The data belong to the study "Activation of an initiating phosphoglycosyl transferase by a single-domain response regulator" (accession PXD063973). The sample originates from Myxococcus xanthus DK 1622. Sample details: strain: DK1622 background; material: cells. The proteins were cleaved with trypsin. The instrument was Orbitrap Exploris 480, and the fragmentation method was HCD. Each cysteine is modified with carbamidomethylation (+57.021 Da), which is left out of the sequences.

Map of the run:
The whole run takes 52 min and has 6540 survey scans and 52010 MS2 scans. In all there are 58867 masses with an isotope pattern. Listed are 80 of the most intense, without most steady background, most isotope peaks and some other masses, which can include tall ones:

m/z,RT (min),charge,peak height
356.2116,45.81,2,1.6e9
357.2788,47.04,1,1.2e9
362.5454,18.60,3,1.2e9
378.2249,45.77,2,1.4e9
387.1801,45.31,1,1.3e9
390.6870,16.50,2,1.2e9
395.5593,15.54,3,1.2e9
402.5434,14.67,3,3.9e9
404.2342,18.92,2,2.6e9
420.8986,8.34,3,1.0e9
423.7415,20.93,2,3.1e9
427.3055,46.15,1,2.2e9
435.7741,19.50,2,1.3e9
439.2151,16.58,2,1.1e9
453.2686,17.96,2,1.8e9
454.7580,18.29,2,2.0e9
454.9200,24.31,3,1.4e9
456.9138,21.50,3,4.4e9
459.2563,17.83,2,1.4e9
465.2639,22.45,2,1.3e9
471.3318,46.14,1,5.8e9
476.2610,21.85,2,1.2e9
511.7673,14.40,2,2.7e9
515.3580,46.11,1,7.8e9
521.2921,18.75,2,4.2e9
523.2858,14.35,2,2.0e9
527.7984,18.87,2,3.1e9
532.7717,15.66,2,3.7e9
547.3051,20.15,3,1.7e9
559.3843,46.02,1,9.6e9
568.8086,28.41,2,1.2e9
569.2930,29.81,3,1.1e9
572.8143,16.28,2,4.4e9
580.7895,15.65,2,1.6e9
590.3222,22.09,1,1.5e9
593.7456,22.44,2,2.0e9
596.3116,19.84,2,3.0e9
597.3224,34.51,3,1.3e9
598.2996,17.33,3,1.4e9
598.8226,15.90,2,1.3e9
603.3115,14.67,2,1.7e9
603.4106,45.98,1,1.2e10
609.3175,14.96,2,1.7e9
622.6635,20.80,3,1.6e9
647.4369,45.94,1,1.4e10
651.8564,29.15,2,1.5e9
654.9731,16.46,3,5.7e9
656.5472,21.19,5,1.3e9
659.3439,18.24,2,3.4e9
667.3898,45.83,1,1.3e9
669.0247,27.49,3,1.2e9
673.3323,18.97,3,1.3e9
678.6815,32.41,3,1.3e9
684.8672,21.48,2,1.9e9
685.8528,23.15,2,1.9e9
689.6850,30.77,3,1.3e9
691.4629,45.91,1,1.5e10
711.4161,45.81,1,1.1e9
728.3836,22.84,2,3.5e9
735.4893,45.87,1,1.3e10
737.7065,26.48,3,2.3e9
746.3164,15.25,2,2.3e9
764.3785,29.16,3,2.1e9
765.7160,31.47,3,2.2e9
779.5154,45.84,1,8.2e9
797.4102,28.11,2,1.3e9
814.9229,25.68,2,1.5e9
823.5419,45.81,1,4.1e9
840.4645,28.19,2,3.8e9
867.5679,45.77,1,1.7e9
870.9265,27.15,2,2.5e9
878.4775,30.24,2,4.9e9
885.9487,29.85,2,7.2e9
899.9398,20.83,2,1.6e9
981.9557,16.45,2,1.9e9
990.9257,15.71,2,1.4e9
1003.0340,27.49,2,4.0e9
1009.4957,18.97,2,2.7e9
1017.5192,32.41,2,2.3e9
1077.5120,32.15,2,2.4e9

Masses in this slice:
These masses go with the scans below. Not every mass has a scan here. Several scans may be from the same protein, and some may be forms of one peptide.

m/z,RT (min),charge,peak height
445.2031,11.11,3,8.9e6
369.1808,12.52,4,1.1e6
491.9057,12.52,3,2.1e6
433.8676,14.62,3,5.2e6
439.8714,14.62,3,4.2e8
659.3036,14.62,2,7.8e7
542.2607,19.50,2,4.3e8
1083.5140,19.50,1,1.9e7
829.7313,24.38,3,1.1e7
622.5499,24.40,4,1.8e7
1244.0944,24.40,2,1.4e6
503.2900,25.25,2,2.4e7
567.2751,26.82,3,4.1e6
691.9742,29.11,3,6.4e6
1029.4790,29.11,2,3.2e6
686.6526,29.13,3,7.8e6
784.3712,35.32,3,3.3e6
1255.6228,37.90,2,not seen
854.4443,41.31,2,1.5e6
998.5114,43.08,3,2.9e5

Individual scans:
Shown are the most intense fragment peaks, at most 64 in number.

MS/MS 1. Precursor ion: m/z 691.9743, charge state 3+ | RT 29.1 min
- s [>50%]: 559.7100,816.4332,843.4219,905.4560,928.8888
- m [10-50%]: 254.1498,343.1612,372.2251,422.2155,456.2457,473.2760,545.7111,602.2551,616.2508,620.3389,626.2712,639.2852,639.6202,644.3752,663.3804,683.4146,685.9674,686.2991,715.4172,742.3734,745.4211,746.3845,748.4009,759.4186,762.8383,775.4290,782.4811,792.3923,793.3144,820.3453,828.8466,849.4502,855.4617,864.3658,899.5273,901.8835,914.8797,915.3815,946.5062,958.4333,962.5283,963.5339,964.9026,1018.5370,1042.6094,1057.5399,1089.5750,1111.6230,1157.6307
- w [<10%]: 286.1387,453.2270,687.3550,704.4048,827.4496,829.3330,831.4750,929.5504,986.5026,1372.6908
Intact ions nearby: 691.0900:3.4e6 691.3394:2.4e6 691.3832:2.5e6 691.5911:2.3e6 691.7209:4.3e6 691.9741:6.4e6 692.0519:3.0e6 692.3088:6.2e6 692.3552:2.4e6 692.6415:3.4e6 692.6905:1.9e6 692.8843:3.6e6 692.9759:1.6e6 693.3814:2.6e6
Fragment matches: 254.1498: b3-H2O; 422.2155: y9 2+; 639.2852: y17 3+; 639.6202: y17 3+ isotope; 685.9674: precursor-H2O 3+; 686.2991: precursor-NH3 3+; 762.8383: y14 2+; 820.3453: y15 2+; 843.4219: y9; 901.8835: y16 2+; 958.4333: y17 2+
Putative peptide: GTLYDSWQEIPGAEAAEAK and a calcium ion in place of two protons (+37.947 Da), position not fixed by the fragments
Estimated probability: 0.40
Other possibilities: none
Source protein: 4-hydroxyphenylpyruvate dioxygenase (hppD, Q1D8M0), if the peptide is right

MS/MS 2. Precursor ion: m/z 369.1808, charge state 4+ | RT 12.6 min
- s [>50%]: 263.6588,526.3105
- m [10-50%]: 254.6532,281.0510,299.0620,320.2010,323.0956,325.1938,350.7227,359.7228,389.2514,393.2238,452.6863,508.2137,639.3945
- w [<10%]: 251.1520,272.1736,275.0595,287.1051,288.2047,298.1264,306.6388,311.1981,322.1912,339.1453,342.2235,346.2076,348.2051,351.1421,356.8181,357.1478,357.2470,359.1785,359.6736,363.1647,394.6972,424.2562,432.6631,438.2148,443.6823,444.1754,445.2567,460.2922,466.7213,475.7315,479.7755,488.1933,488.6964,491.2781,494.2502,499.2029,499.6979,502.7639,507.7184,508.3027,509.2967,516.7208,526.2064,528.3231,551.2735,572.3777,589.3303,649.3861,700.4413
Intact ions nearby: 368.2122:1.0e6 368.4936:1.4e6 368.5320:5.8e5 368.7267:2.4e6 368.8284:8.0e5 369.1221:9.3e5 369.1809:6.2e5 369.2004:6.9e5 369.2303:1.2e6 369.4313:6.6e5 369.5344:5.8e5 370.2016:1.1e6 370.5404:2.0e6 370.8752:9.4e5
Fragment matches: 322.1912: y2; 359.1785: b7-H2O 2+; 359.6736: b7-NH3 2+; 393.2238: y3; 394.6972: b8-H2O 2+; 438.2148: b9-H2O 2+; 466.7213: b10-H2O 2+; 475.7315: b10 2+; 494.2502: b4; 551.2735: b5
Putative peptide: RAEHGPSASGMAFR
Estimated probability: 0.35
Other possibilities: none
Source protein: 4-hydroxyphenylpyruvate dioxygenase (hppD, Q1D8M0), if the peptide is right

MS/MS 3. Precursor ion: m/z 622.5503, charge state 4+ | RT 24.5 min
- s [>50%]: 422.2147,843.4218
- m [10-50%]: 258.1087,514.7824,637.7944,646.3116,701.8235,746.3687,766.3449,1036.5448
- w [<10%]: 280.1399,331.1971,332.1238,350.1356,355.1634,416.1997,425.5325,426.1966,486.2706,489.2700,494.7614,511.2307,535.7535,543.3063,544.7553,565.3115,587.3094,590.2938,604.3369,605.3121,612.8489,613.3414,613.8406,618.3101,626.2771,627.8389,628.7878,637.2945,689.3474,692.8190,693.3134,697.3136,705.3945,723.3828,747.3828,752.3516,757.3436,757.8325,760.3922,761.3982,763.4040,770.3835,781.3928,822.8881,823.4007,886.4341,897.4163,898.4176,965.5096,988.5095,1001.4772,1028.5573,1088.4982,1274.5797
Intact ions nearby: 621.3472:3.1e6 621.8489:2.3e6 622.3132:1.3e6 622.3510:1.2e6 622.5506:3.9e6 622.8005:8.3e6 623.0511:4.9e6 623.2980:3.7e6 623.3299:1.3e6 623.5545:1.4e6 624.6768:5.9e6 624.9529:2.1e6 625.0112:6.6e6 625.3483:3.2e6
Fragment matches: 258.1087: int QE; 355.1634: int PGAE; 422.2147: y9 2+; 425.5325: b11 3+; 426.1966: int PGAEA; 489.2700: y5; 511.2307: b13 3+; 535.7535: b10-H2O 2+; 544.7553: b10 2+; 618.3101: y6; 628.7878: b11-H2O 2+; 637.7944: b11 2+; 689.3474: y7; 692.8190: b12-H2O 2+; 693.3134: b12-NH3 2+; 701.8235: b12 2+; 723.3828: b7; 746.3687: y8; 757.3436: b21 3+; 757.8325: b13-NH3 2+; 766.3449: b13 2+; 822.8881: b14 2+; 843.4218: y9; 1001.4772: b9; 1088.4982: b10; 1274.5797: b11
Putative peptide: HGEKGTLYDSWQEIPGAEAAEAK
Estimated probability: 0.99
Other possibilities: none
Source protein: 4-hydroxyphenylpyruvate dioxygenase (hppD, Q1D8M0)

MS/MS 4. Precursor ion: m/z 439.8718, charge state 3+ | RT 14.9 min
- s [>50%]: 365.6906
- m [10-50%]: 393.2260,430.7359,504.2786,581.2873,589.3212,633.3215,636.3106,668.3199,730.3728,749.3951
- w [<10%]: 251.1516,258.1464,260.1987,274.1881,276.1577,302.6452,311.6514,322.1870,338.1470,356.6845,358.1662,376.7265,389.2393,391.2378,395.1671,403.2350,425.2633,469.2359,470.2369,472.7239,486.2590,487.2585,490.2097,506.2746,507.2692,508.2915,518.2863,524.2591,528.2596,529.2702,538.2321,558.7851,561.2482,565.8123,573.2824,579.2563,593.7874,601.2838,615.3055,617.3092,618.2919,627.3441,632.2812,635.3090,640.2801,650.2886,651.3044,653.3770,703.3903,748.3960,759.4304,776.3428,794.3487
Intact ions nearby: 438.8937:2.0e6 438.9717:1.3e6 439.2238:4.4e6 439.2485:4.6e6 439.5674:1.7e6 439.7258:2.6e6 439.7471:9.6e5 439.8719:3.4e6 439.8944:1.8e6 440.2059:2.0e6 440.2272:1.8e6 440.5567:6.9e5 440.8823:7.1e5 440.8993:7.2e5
Fragment matches: 322.1870: y2; 338.1470: b3; 393.2260: y3; 395.1671: b4; 524.2591: y4; 561.2482: b6-H2O; 579.2563: b6; 581.2873: y5; 632.2812: b7-H2O; 650.2886: b7; 651.3044: y6-NH3; 668.3199: y6; 776.3428: b9-H2O; 794.3487: b9
Putative peptide: AEHGPSASGMAFR
Estimated probability: 0.99
Other possibilities: none
Source protein: 4-hydroxyphenylpyruvate dioxygenase (hppD, Q1D8M0)
Probable co-eluting peptide: NADKQGLAELEK (3+), giving 276.1577: y2; 389.2393: y3; 518.2863: y4; 589.3212: y5; 759.4304: y7

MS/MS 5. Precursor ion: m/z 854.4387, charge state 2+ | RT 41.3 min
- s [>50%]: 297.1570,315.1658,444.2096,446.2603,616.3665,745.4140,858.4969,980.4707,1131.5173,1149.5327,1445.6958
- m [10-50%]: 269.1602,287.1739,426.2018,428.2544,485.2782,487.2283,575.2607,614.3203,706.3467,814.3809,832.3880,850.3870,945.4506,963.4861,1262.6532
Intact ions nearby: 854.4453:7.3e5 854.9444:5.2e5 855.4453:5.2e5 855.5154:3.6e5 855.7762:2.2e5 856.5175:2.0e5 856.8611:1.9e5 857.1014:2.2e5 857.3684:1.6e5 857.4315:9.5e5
Fragment matches: 287.1739: a4; 297.1570: b4-H2O; 315.1658: b4; 426.2018: b5-H2O; 428.2544: y5-H2O; 444.2096: b5; 446.2603: y5; 616.3665: y7; 745.4140: y8; 832.3880: b9-H2O; 850.3870: b9; 858.4969: y9; 945.4506: b10-H2O; 963.4861: b10; 1131.5173: b12-H2O; 1149.5327: b12; 1445.6958: b16-H2O
Putative peptide: GSLGEGSYVLEGIGGSLL
Estimated probability: 0.90
Other possibilities: none
Source protein: 4-hydroxyphenylpyruvate dioxygenase (hppD, Q1D8M0)

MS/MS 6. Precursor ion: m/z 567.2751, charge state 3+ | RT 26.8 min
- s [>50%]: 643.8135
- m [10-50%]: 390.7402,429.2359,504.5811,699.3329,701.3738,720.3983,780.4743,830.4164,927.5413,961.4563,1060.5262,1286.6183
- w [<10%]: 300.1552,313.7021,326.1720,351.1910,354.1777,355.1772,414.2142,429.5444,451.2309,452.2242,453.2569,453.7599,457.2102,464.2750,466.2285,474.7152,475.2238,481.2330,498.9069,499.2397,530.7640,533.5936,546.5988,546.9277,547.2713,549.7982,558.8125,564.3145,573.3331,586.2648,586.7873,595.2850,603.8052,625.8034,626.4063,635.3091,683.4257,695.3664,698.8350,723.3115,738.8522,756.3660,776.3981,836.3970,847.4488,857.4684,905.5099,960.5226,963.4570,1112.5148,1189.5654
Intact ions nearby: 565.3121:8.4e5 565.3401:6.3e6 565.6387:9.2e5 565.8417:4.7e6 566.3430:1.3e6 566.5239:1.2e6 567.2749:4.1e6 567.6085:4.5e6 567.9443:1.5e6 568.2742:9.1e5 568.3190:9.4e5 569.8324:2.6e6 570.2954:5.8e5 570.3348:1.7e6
Fragment matches: 326.1720: int PEV; 351.1910: y5 2+; 451.2309: y3; 457.2102: int PEVM; 481.2330: y7 2+; 504.5811: y12 3+; 530.7640: y8 2+; 533.5936: y13 3+; 564.3145: y4; 595.2850: y9 2+; 643.8135: y10 2+; 698.8350: b12 2+; 699.3329: y11-NH3 2+; 701.3738: y5; 723.3115: int PEVMEH; 756.3660: y12 2+; 830.4164: y6; 961.4563: y7; 1060.5262: y8; 1189.5654: y9; 1286.6183: y10
Putative peptide: TSPQPEVMEHLFER
Estimated probability: 0.99
Other possibilities: none
Source protein: 4-hydroxyphenylpyruvate dioxygenase (hppD, Q1D8M0)

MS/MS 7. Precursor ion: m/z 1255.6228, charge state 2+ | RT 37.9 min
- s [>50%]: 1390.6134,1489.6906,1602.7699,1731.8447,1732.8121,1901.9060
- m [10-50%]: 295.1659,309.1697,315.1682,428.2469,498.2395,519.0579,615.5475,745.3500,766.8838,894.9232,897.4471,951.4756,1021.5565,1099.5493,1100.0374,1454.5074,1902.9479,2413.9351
Fragment matches: 295.1659: y2; 315.1682: int GSLG; 745.3500: b15 2+; 894.9232: b18 2+; 897.4471: b9; 951.4756: b19 2+; 1021.5565: y10; 1099.5493: b23-H2O 2+; 1100.0374: b23-NH3 2+; 1390.6134: b14; 1489.6906: b15; 1602.7699: b16; 1731.8447: b17; 1901.9060: b19
Putative peptide: AADPERGSLGEGSYVLEGIGGSLLY
Estimated probability: 0.90
Other possibilities: none
Source protein: 4-hydroxyphenylpyruvate dioxygenase (hppD, Q1D8M0)

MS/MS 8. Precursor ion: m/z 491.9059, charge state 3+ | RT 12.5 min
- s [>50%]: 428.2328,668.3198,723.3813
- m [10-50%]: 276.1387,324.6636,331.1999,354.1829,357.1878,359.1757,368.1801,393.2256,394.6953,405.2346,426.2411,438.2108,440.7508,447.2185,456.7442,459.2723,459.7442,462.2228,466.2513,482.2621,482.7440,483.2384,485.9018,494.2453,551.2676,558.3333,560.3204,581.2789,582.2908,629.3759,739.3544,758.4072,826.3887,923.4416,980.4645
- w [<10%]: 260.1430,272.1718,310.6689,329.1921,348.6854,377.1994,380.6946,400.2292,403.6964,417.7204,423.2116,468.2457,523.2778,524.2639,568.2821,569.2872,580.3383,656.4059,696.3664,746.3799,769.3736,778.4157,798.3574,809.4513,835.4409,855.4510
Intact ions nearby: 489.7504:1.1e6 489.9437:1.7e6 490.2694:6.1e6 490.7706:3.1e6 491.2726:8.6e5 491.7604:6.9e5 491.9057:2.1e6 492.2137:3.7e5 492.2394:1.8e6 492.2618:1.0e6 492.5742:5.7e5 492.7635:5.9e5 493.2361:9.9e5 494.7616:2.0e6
Relative to scan 4, the neutral mass is about 156.10 Da heavier. The peaks in common include that scan's y3, y4, y5 and y6. Shifted by that mass: scan 4's b3 to 494.2453 (b4 here), b4 to 551.2676 (b5 here).
Fragment matches: 276.1387: b5 2+; 324.6636: b6 2+; 329.1921: a3; 357.1878: b3; 359.1757: b7-H2O 2+; 368.1801: b7 2+; 393.2256: y3; 394.6953: b8-H2O 2+; 403.6964: b8 2+; 438.2108: b9-H2O 2+; 447.2185: b9 2+; 462.2228: y9 2+; 466.2513: a4; 485.9018: precursor-H2O 3+; 494.2453: b4; 524.2639: y4; 551.2676: b5; 581.2789: y5; 668.3198: y6; 739.3544: y7; 826.3887: y8; 923.4416: y9; 980.4645: y10
Putative peptide: RAEHGPSASGMAFR
Estimated probability: 0.99
Other possibilities: none
Source protein: 4-hydroxyphenylpyruvate dioxygenase (hppD, Q1D8M0)

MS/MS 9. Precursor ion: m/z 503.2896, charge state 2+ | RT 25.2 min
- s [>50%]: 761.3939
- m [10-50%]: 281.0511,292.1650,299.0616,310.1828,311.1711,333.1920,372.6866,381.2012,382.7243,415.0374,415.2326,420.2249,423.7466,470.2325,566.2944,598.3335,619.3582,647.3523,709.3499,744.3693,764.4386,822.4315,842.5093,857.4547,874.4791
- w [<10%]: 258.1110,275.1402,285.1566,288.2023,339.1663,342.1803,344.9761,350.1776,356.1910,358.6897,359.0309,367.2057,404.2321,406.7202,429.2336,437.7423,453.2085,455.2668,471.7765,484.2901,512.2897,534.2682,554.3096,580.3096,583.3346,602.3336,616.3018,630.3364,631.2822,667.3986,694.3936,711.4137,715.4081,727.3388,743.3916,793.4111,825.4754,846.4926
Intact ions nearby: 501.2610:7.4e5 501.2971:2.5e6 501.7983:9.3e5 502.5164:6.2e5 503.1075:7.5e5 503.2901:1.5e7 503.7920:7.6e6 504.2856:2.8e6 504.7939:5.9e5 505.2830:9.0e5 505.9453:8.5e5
Fragment matches: 275.1402: b2-NH3; 285.1566: int GIN; 292.1650: b2; 342.1803: int GGIN; 356.1910: int QGGI; 372.6866: b7-NH3 2+; 381.2012: b7 2+; 420.2249: b3; 429.2336: b8-NH3 2+; 437.7423: b8 2+; 534.2682: b5; 619.3582: a6; 647.3523: b6; 743.3916: b7-H2O; 744.3693: b7-NH3; 761.3939: b7; 842.5093: y8; 857.4547: b8-NH3; 874.4791: b8
Putative peptide: YKQGGINLL
Estimated probability: 0.99
Other possibilities: none
Source protein: 4-hydroxyphenylpyruvate dioxygenase (hppD, Q1D8M0)

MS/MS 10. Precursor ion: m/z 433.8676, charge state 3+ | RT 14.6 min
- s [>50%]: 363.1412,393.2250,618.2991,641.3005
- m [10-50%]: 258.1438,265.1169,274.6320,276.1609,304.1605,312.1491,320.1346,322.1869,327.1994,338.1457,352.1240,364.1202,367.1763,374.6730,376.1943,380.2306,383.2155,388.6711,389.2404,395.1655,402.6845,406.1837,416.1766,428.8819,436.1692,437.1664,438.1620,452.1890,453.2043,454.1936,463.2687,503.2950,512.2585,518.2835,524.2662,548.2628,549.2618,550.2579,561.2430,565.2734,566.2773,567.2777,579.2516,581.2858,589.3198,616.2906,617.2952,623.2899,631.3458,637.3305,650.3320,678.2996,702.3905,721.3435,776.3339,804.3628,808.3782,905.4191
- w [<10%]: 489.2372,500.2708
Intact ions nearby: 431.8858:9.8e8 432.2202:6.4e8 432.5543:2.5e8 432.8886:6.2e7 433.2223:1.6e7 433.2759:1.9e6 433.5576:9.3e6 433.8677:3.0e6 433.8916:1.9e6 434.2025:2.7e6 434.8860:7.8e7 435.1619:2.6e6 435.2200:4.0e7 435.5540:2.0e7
Compared with scan 4, the neutral mass is about 18.01 Da lighter. Recurring here: scan 4's b3, b4, b6, y2, y3, y4 and y5. Moved by the same mass: that scan's b9 to 776.3339.
Fragment matches: 320.1346: b3-H2O; 322.1869: y2; 338.1457: b3; 367.1763: y11 3+; 376.1943: y3-NH3; 388.6711: b9 2+; 393.2250: y3; 395.1655: b4; 454.1936: b10 2+; 524.2662: y4; 550.2579: y11 2+; 561.2430: b6-H2O; 579.2516: b6; 581.2858: y5; 721.3435: y7; 776.3339: b9; 808.3782: y8; 905.4191: y9
Putative peptide: AEHGPSAS(-h2o)GMAFR
Estimated probability: 0.85
Other possibilities: none
Source protein: 4-hydroxyphenylpyruvate dioxygenase (hppD, Q1D8M0)

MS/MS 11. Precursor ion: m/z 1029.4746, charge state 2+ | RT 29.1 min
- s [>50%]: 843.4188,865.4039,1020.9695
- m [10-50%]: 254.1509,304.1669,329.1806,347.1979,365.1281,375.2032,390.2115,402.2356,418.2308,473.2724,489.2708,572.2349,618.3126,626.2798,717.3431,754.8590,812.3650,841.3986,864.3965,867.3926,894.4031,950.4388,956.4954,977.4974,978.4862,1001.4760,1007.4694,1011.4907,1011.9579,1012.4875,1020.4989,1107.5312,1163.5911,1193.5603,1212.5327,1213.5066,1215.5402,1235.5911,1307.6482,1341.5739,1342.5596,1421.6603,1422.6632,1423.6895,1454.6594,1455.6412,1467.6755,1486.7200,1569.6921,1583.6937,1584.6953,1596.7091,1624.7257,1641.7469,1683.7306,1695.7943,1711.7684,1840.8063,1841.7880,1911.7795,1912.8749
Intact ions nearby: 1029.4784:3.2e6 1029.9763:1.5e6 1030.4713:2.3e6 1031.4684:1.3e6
Fragment matches: 254.1509: b3-H2O; 329.1806: y3-H2O; 347.1979: y3; 418.2308: y4; 489.2708: y5; 754.8590: y14 2+; 812.3650: y15 2+; 865.4039: y9; 950.4388: y17 2+; 978.4862: y10; 1020.9695: precursor-NH3 2+; 1107.5312: y11; 1193.5603: b10; 1235.5911: y12; 1421.6603: y13; 1422.6632: y13 isotope; 1569.6921: b14; 1711.7684: b16; 1840.8063: b17
Putative peptide: GTLYDSWQEIPGAEAAEAK, carrying a sodium ion in place of a proton (+21.982 Da) at an undetermined site
Estimated probability: 0.90
Other possibilities: none
Source protein: 4-hydroxyphenylpyruvate dioxygenase (hppD, Q1D8M0)

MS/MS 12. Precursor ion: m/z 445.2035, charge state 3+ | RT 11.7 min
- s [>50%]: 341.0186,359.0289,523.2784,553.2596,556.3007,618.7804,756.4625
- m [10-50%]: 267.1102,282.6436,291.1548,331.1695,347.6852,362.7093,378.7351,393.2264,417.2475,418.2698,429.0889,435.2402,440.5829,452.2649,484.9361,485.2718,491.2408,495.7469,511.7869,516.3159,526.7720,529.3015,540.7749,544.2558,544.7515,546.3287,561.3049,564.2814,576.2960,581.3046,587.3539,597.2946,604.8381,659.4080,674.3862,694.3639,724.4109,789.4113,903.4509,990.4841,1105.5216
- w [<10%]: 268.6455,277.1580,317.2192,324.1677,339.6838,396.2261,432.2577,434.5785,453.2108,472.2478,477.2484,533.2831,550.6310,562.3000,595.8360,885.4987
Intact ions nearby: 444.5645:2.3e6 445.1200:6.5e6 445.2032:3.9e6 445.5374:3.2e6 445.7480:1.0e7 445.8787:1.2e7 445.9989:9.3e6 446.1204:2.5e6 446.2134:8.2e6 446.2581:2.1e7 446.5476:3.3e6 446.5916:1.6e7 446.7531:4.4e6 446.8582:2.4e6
Fragment matches: 393.2264: y3; 533.2831: y5-CH4SO
Putative peptide: AEHGPSASGM(ox)AFR
Estimated probability: 0.60
Other possibilities: none
Source protein: 4-hydroxyphenylpyruvate dioxygenase (hppD, Q1D8M0), if the peptide is right

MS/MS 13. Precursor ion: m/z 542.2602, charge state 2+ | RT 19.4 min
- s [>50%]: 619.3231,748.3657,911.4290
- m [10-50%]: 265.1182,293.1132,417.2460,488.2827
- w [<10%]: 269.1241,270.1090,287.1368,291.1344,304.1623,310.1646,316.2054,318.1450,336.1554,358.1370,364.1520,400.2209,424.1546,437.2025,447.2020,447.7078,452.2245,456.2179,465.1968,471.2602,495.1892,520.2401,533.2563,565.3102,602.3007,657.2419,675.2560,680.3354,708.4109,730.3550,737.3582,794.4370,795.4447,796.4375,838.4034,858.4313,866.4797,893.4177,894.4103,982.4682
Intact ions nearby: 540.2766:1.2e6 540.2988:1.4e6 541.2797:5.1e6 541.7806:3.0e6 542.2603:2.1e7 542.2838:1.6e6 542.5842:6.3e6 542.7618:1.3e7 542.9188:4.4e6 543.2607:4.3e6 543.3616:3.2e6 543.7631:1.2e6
Fragment matches: 265.1182: int YE-CO; 287.1368: y2-NH3; 293.1132: int YE; 304.1623: y2; 310.1646: y5 2+; 318.1450: b3-H2O; 336.1554: b3; 364.1520: int AYE; 400.2209: y3-NH3; 417.2460: y3; 424.1546: int YEM; 437.2025: a4; 447.7078: y7-NH3 2+; 456.2179: y7 2+; 465.1968: b4; 471.2602: y4-NH3; 488.2827: y4; 495.1892: int AYEM; 533.2563: precursor-H2O 2+; 602.3007: y5-NH3; 619.3231: y5; 730.3550: y6-H2O; 748.3657: y6; 893.4177: y7-H2O; 894.4103: y7-NH3; 911.4290: y7; 982.4682: y8
Putative peptide: TAYEMALER
Estimated probability: 0.99
Other possibilities: none
Source protein: 4-hydroxyphenylpyruvate dioxygenase (hppD, Q1D8M0)
Probable co-eluting peptide: NQDSTELTGDINYR (3+), giving 358.1370: b3; 452.2245: y3; 565.3102: y4; 675.2560: b6; 680.3354: y5; 737.3582: y6; 838.4034: y7

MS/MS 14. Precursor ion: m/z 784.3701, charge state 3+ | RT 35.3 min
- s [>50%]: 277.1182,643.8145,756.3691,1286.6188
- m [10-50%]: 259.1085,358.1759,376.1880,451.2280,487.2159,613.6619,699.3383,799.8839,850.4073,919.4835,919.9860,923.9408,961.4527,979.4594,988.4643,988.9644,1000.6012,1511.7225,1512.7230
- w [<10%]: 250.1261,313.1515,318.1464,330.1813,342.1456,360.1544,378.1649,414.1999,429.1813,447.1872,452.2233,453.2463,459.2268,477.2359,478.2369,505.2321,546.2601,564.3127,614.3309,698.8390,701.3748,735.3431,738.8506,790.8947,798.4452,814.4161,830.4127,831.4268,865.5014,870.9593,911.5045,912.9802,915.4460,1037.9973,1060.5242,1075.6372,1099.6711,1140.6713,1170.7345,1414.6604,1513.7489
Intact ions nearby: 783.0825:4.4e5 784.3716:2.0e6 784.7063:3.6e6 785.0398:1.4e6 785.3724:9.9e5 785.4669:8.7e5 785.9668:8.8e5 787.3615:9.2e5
Compared with scan 6, the neutral mass is about 651.29 Da heavier. Shared peaks include scan 6's y4, y5, y6, y7, y8, y10, y10 2+ and y12 2+.
Fragment matches: 259.1085: b2-H2O; 277.1182: b2; 313.1515: int SPQ; 358.1759: b3-H2O; 360.1544: int EFT-H2O; 376.1880: b3; 378.1649: int EFT; 414.1999: int TSPQ; 451.2280: y3; 477.2359: a4; 487.2159: b4-H2O; 505.2321: b4; 564.3127: y4; 643.8145: y10 2+; 698.8390: y11-H2O 2+; 699.3383: y11-H2O 2+ isotope; 701.3748: y5; 756.3691: y12 2+; 799.8839: y13 2+; 830.4127: y6; 850.4073: y14 2+; 923.9408: y15 2+; 961.4527: y7; 979.4594: y16-H2O 2+; 988.4643: y16 2+; 988.9644: y16 2+ isotope; 1037.9973: y17 2+; 1060.5242: y8; 1286.6188: y10; 1511.7225: y12; 1512.7230: y12 isotope
Putative peptide: EFVEFTSPQPEVMEHLFER
Estimated probability: 0.99
Other possibilities: none
Source protein: 4-hydroxyphenylpyruvate dioxygenase (hppD, Q1D8M0)

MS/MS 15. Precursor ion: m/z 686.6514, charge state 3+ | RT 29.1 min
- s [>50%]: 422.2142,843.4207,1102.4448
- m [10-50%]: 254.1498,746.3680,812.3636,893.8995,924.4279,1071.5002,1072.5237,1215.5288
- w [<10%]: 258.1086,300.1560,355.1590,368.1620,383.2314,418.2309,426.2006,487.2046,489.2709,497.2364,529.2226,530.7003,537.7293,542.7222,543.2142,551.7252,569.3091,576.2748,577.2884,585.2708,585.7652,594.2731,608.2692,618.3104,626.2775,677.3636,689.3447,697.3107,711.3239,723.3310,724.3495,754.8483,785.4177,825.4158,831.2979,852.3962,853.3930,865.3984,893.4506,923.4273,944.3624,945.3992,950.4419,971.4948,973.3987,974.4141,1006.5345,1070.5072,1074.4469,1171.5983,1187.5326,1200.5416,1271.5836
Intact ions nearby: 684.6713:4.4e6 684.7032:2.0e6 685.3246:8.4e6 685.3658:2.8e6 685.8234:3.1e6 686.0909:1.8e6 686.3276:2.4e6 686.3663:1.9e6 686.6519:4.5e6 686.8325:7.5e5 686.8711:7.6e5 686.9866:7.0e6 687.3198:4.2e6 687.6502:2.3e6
Same neutral mass as scan 11, at another charge and at about the same time. A modification may sit on another residue here, which would move the fragments between the two sites. The peaks in common include scan 11's y4, y5, y14 2+, y15 2+ and y17 2+.
Fragment matches: 254.1498: b3-H2O; 258.1086: int GAE; 355.1590: int PGAE; 418.2309: y4; 422.2142: y9 2+; 426.2006: int PGAEA; 489.2709: y5; 497.2364: int PGAEAA; 618.3104: y6; 689.3447: y7; 746.3680: y8; 754.8483: y14 2+; 812.3636: y15 2+; 825.4158: y9-H2O; 843.4207: y9; 893.8995: y16 2+; 950.4419: y17 2+; 1074.4469: a9; 1102.4448: b9; 1187.5326: a10; 1215.5288: b10
Putative peptide: GTLYDSWQEIPGAEAAEAK plus a sodium ion in place of a proton (+21.982 Da), site not determined
Estimated probability: 0.90
Other possibilities: none
Source protein: 4-hydroxyphenylpyruvate dioxygenase (hppD, Q1D8M0)

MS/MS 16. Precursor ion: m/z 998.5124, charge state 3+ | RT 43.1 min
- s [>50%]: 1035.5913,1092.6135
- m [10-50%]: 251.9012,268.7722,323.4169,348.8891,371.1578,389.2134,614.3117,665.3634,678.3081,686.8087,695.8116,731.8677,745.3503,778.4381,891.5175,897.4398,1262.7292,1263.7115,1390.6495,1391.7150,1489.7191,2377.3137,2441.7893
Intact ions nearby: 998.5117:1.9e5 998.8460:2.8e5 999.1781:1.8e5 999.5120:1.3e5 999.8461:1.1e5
Against scan 7, this peptide measures about 483.28 Da heavier. Shared peaks include scan 7's b9, b15 and b15 2+. Shifted by that mass: that scan's y2 to 778.4381 (y6 here).
Fragment matches: 389.2134: y3; 665.3634: y5; 686.8087: b14-H2O 2+; 695.8116: b14 2+; 745.3503: b15 2+; 778.4381: y6; 891.5175: y7; 897.4398: b9; 1035.5913: y9; 1092.6135: y10; 1262.7292: y12; 1390.6495: b14; 1489.7191: b15
Putative peptide: AADPERGSLGEGSYVLEGIGGSLLYLVDR
Estimated probability: 0.90
Other possibilities: none
Source protein: 4-hydroxyphenylpyruvate dioxygenase (hppD, Q1D8M0)

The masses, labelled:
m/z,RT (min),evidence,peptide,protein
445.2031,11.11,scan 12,AEHGPSASGM(ox)AFR (uncertain),"hppD, if the peptide is right"
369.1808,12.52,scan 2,RAEHGPSASGMAFR (only a guess),"hppD, if the peptide is right"
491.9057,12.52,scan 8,RAEHGPSASGMAFR,hppD
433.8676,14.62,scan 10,AEHGPSAS(-h2o)GMAFR,hppD
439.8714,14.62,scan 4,AEHGPSASGMAFR,hppD
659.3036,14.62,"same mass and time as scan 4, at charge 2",AEHGPSASGMAFR,hppD
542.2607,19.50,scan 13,TAYEMALER,hppD
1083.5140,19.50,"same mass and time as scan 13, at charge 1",TAYEMALER,hppD
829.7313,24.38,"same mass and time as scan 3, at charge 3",HGEKGTLYDSWQEIPGAEAAEAK,hppD
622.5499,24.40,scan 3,HGEKGTLYDSWQEIPGAEAAEAK,hppD
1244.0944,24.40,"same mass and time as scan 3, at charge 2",HGEKGTLYDSWQEIPGAEAAEAK,hppD
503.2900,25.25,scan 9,YKQGGINLL,hppD
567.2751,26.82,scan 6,TSPQPEVMEHLFER,hppD
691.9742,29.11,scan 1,GTLYDSWQEIPGAEAAEAK with a calcium ion in place of two protons (+37.947 Da) (unlocalised) (only a guess),"hppD, if the peptide is right"
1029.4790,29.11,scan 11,"GTLYDSWQEIPGAEAAEAK and a sodium ion in place of a proton (+21.982 Da), position not fixed by the fragments",hppD
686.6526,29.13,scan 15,GTLYDSWQEIPGAEAAEAK + a sodium ion in place of a proton (+21.982 Da) (site open),hppD
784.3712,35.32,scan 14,EFVEFTSPQPEVMEHLFER,hppD
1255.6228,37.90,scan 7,AADPERGSLGEGSYVLEGIGGSLLY,hppD
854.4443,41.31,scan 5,GSLGEGSYVLEGIGGSLL,hppD
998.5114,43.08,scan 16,AADPERGSLGEGSYVLEGIGGSLLYLVDR,hppD

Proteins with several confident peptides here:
- Scans 3, 4, 5, 6, 7, 8, 9, 10, 11, 13, 14, 15 and 16: 11 peptides of 4-hydroxyphenylpyruvate dioxygenase (hppD, Q1D8M0). These scans cover residues 15-33, 50-58, 71-84, 90-98 and 102-153 of its 354 residues. Scans 1, 2 and 12 may belong here too.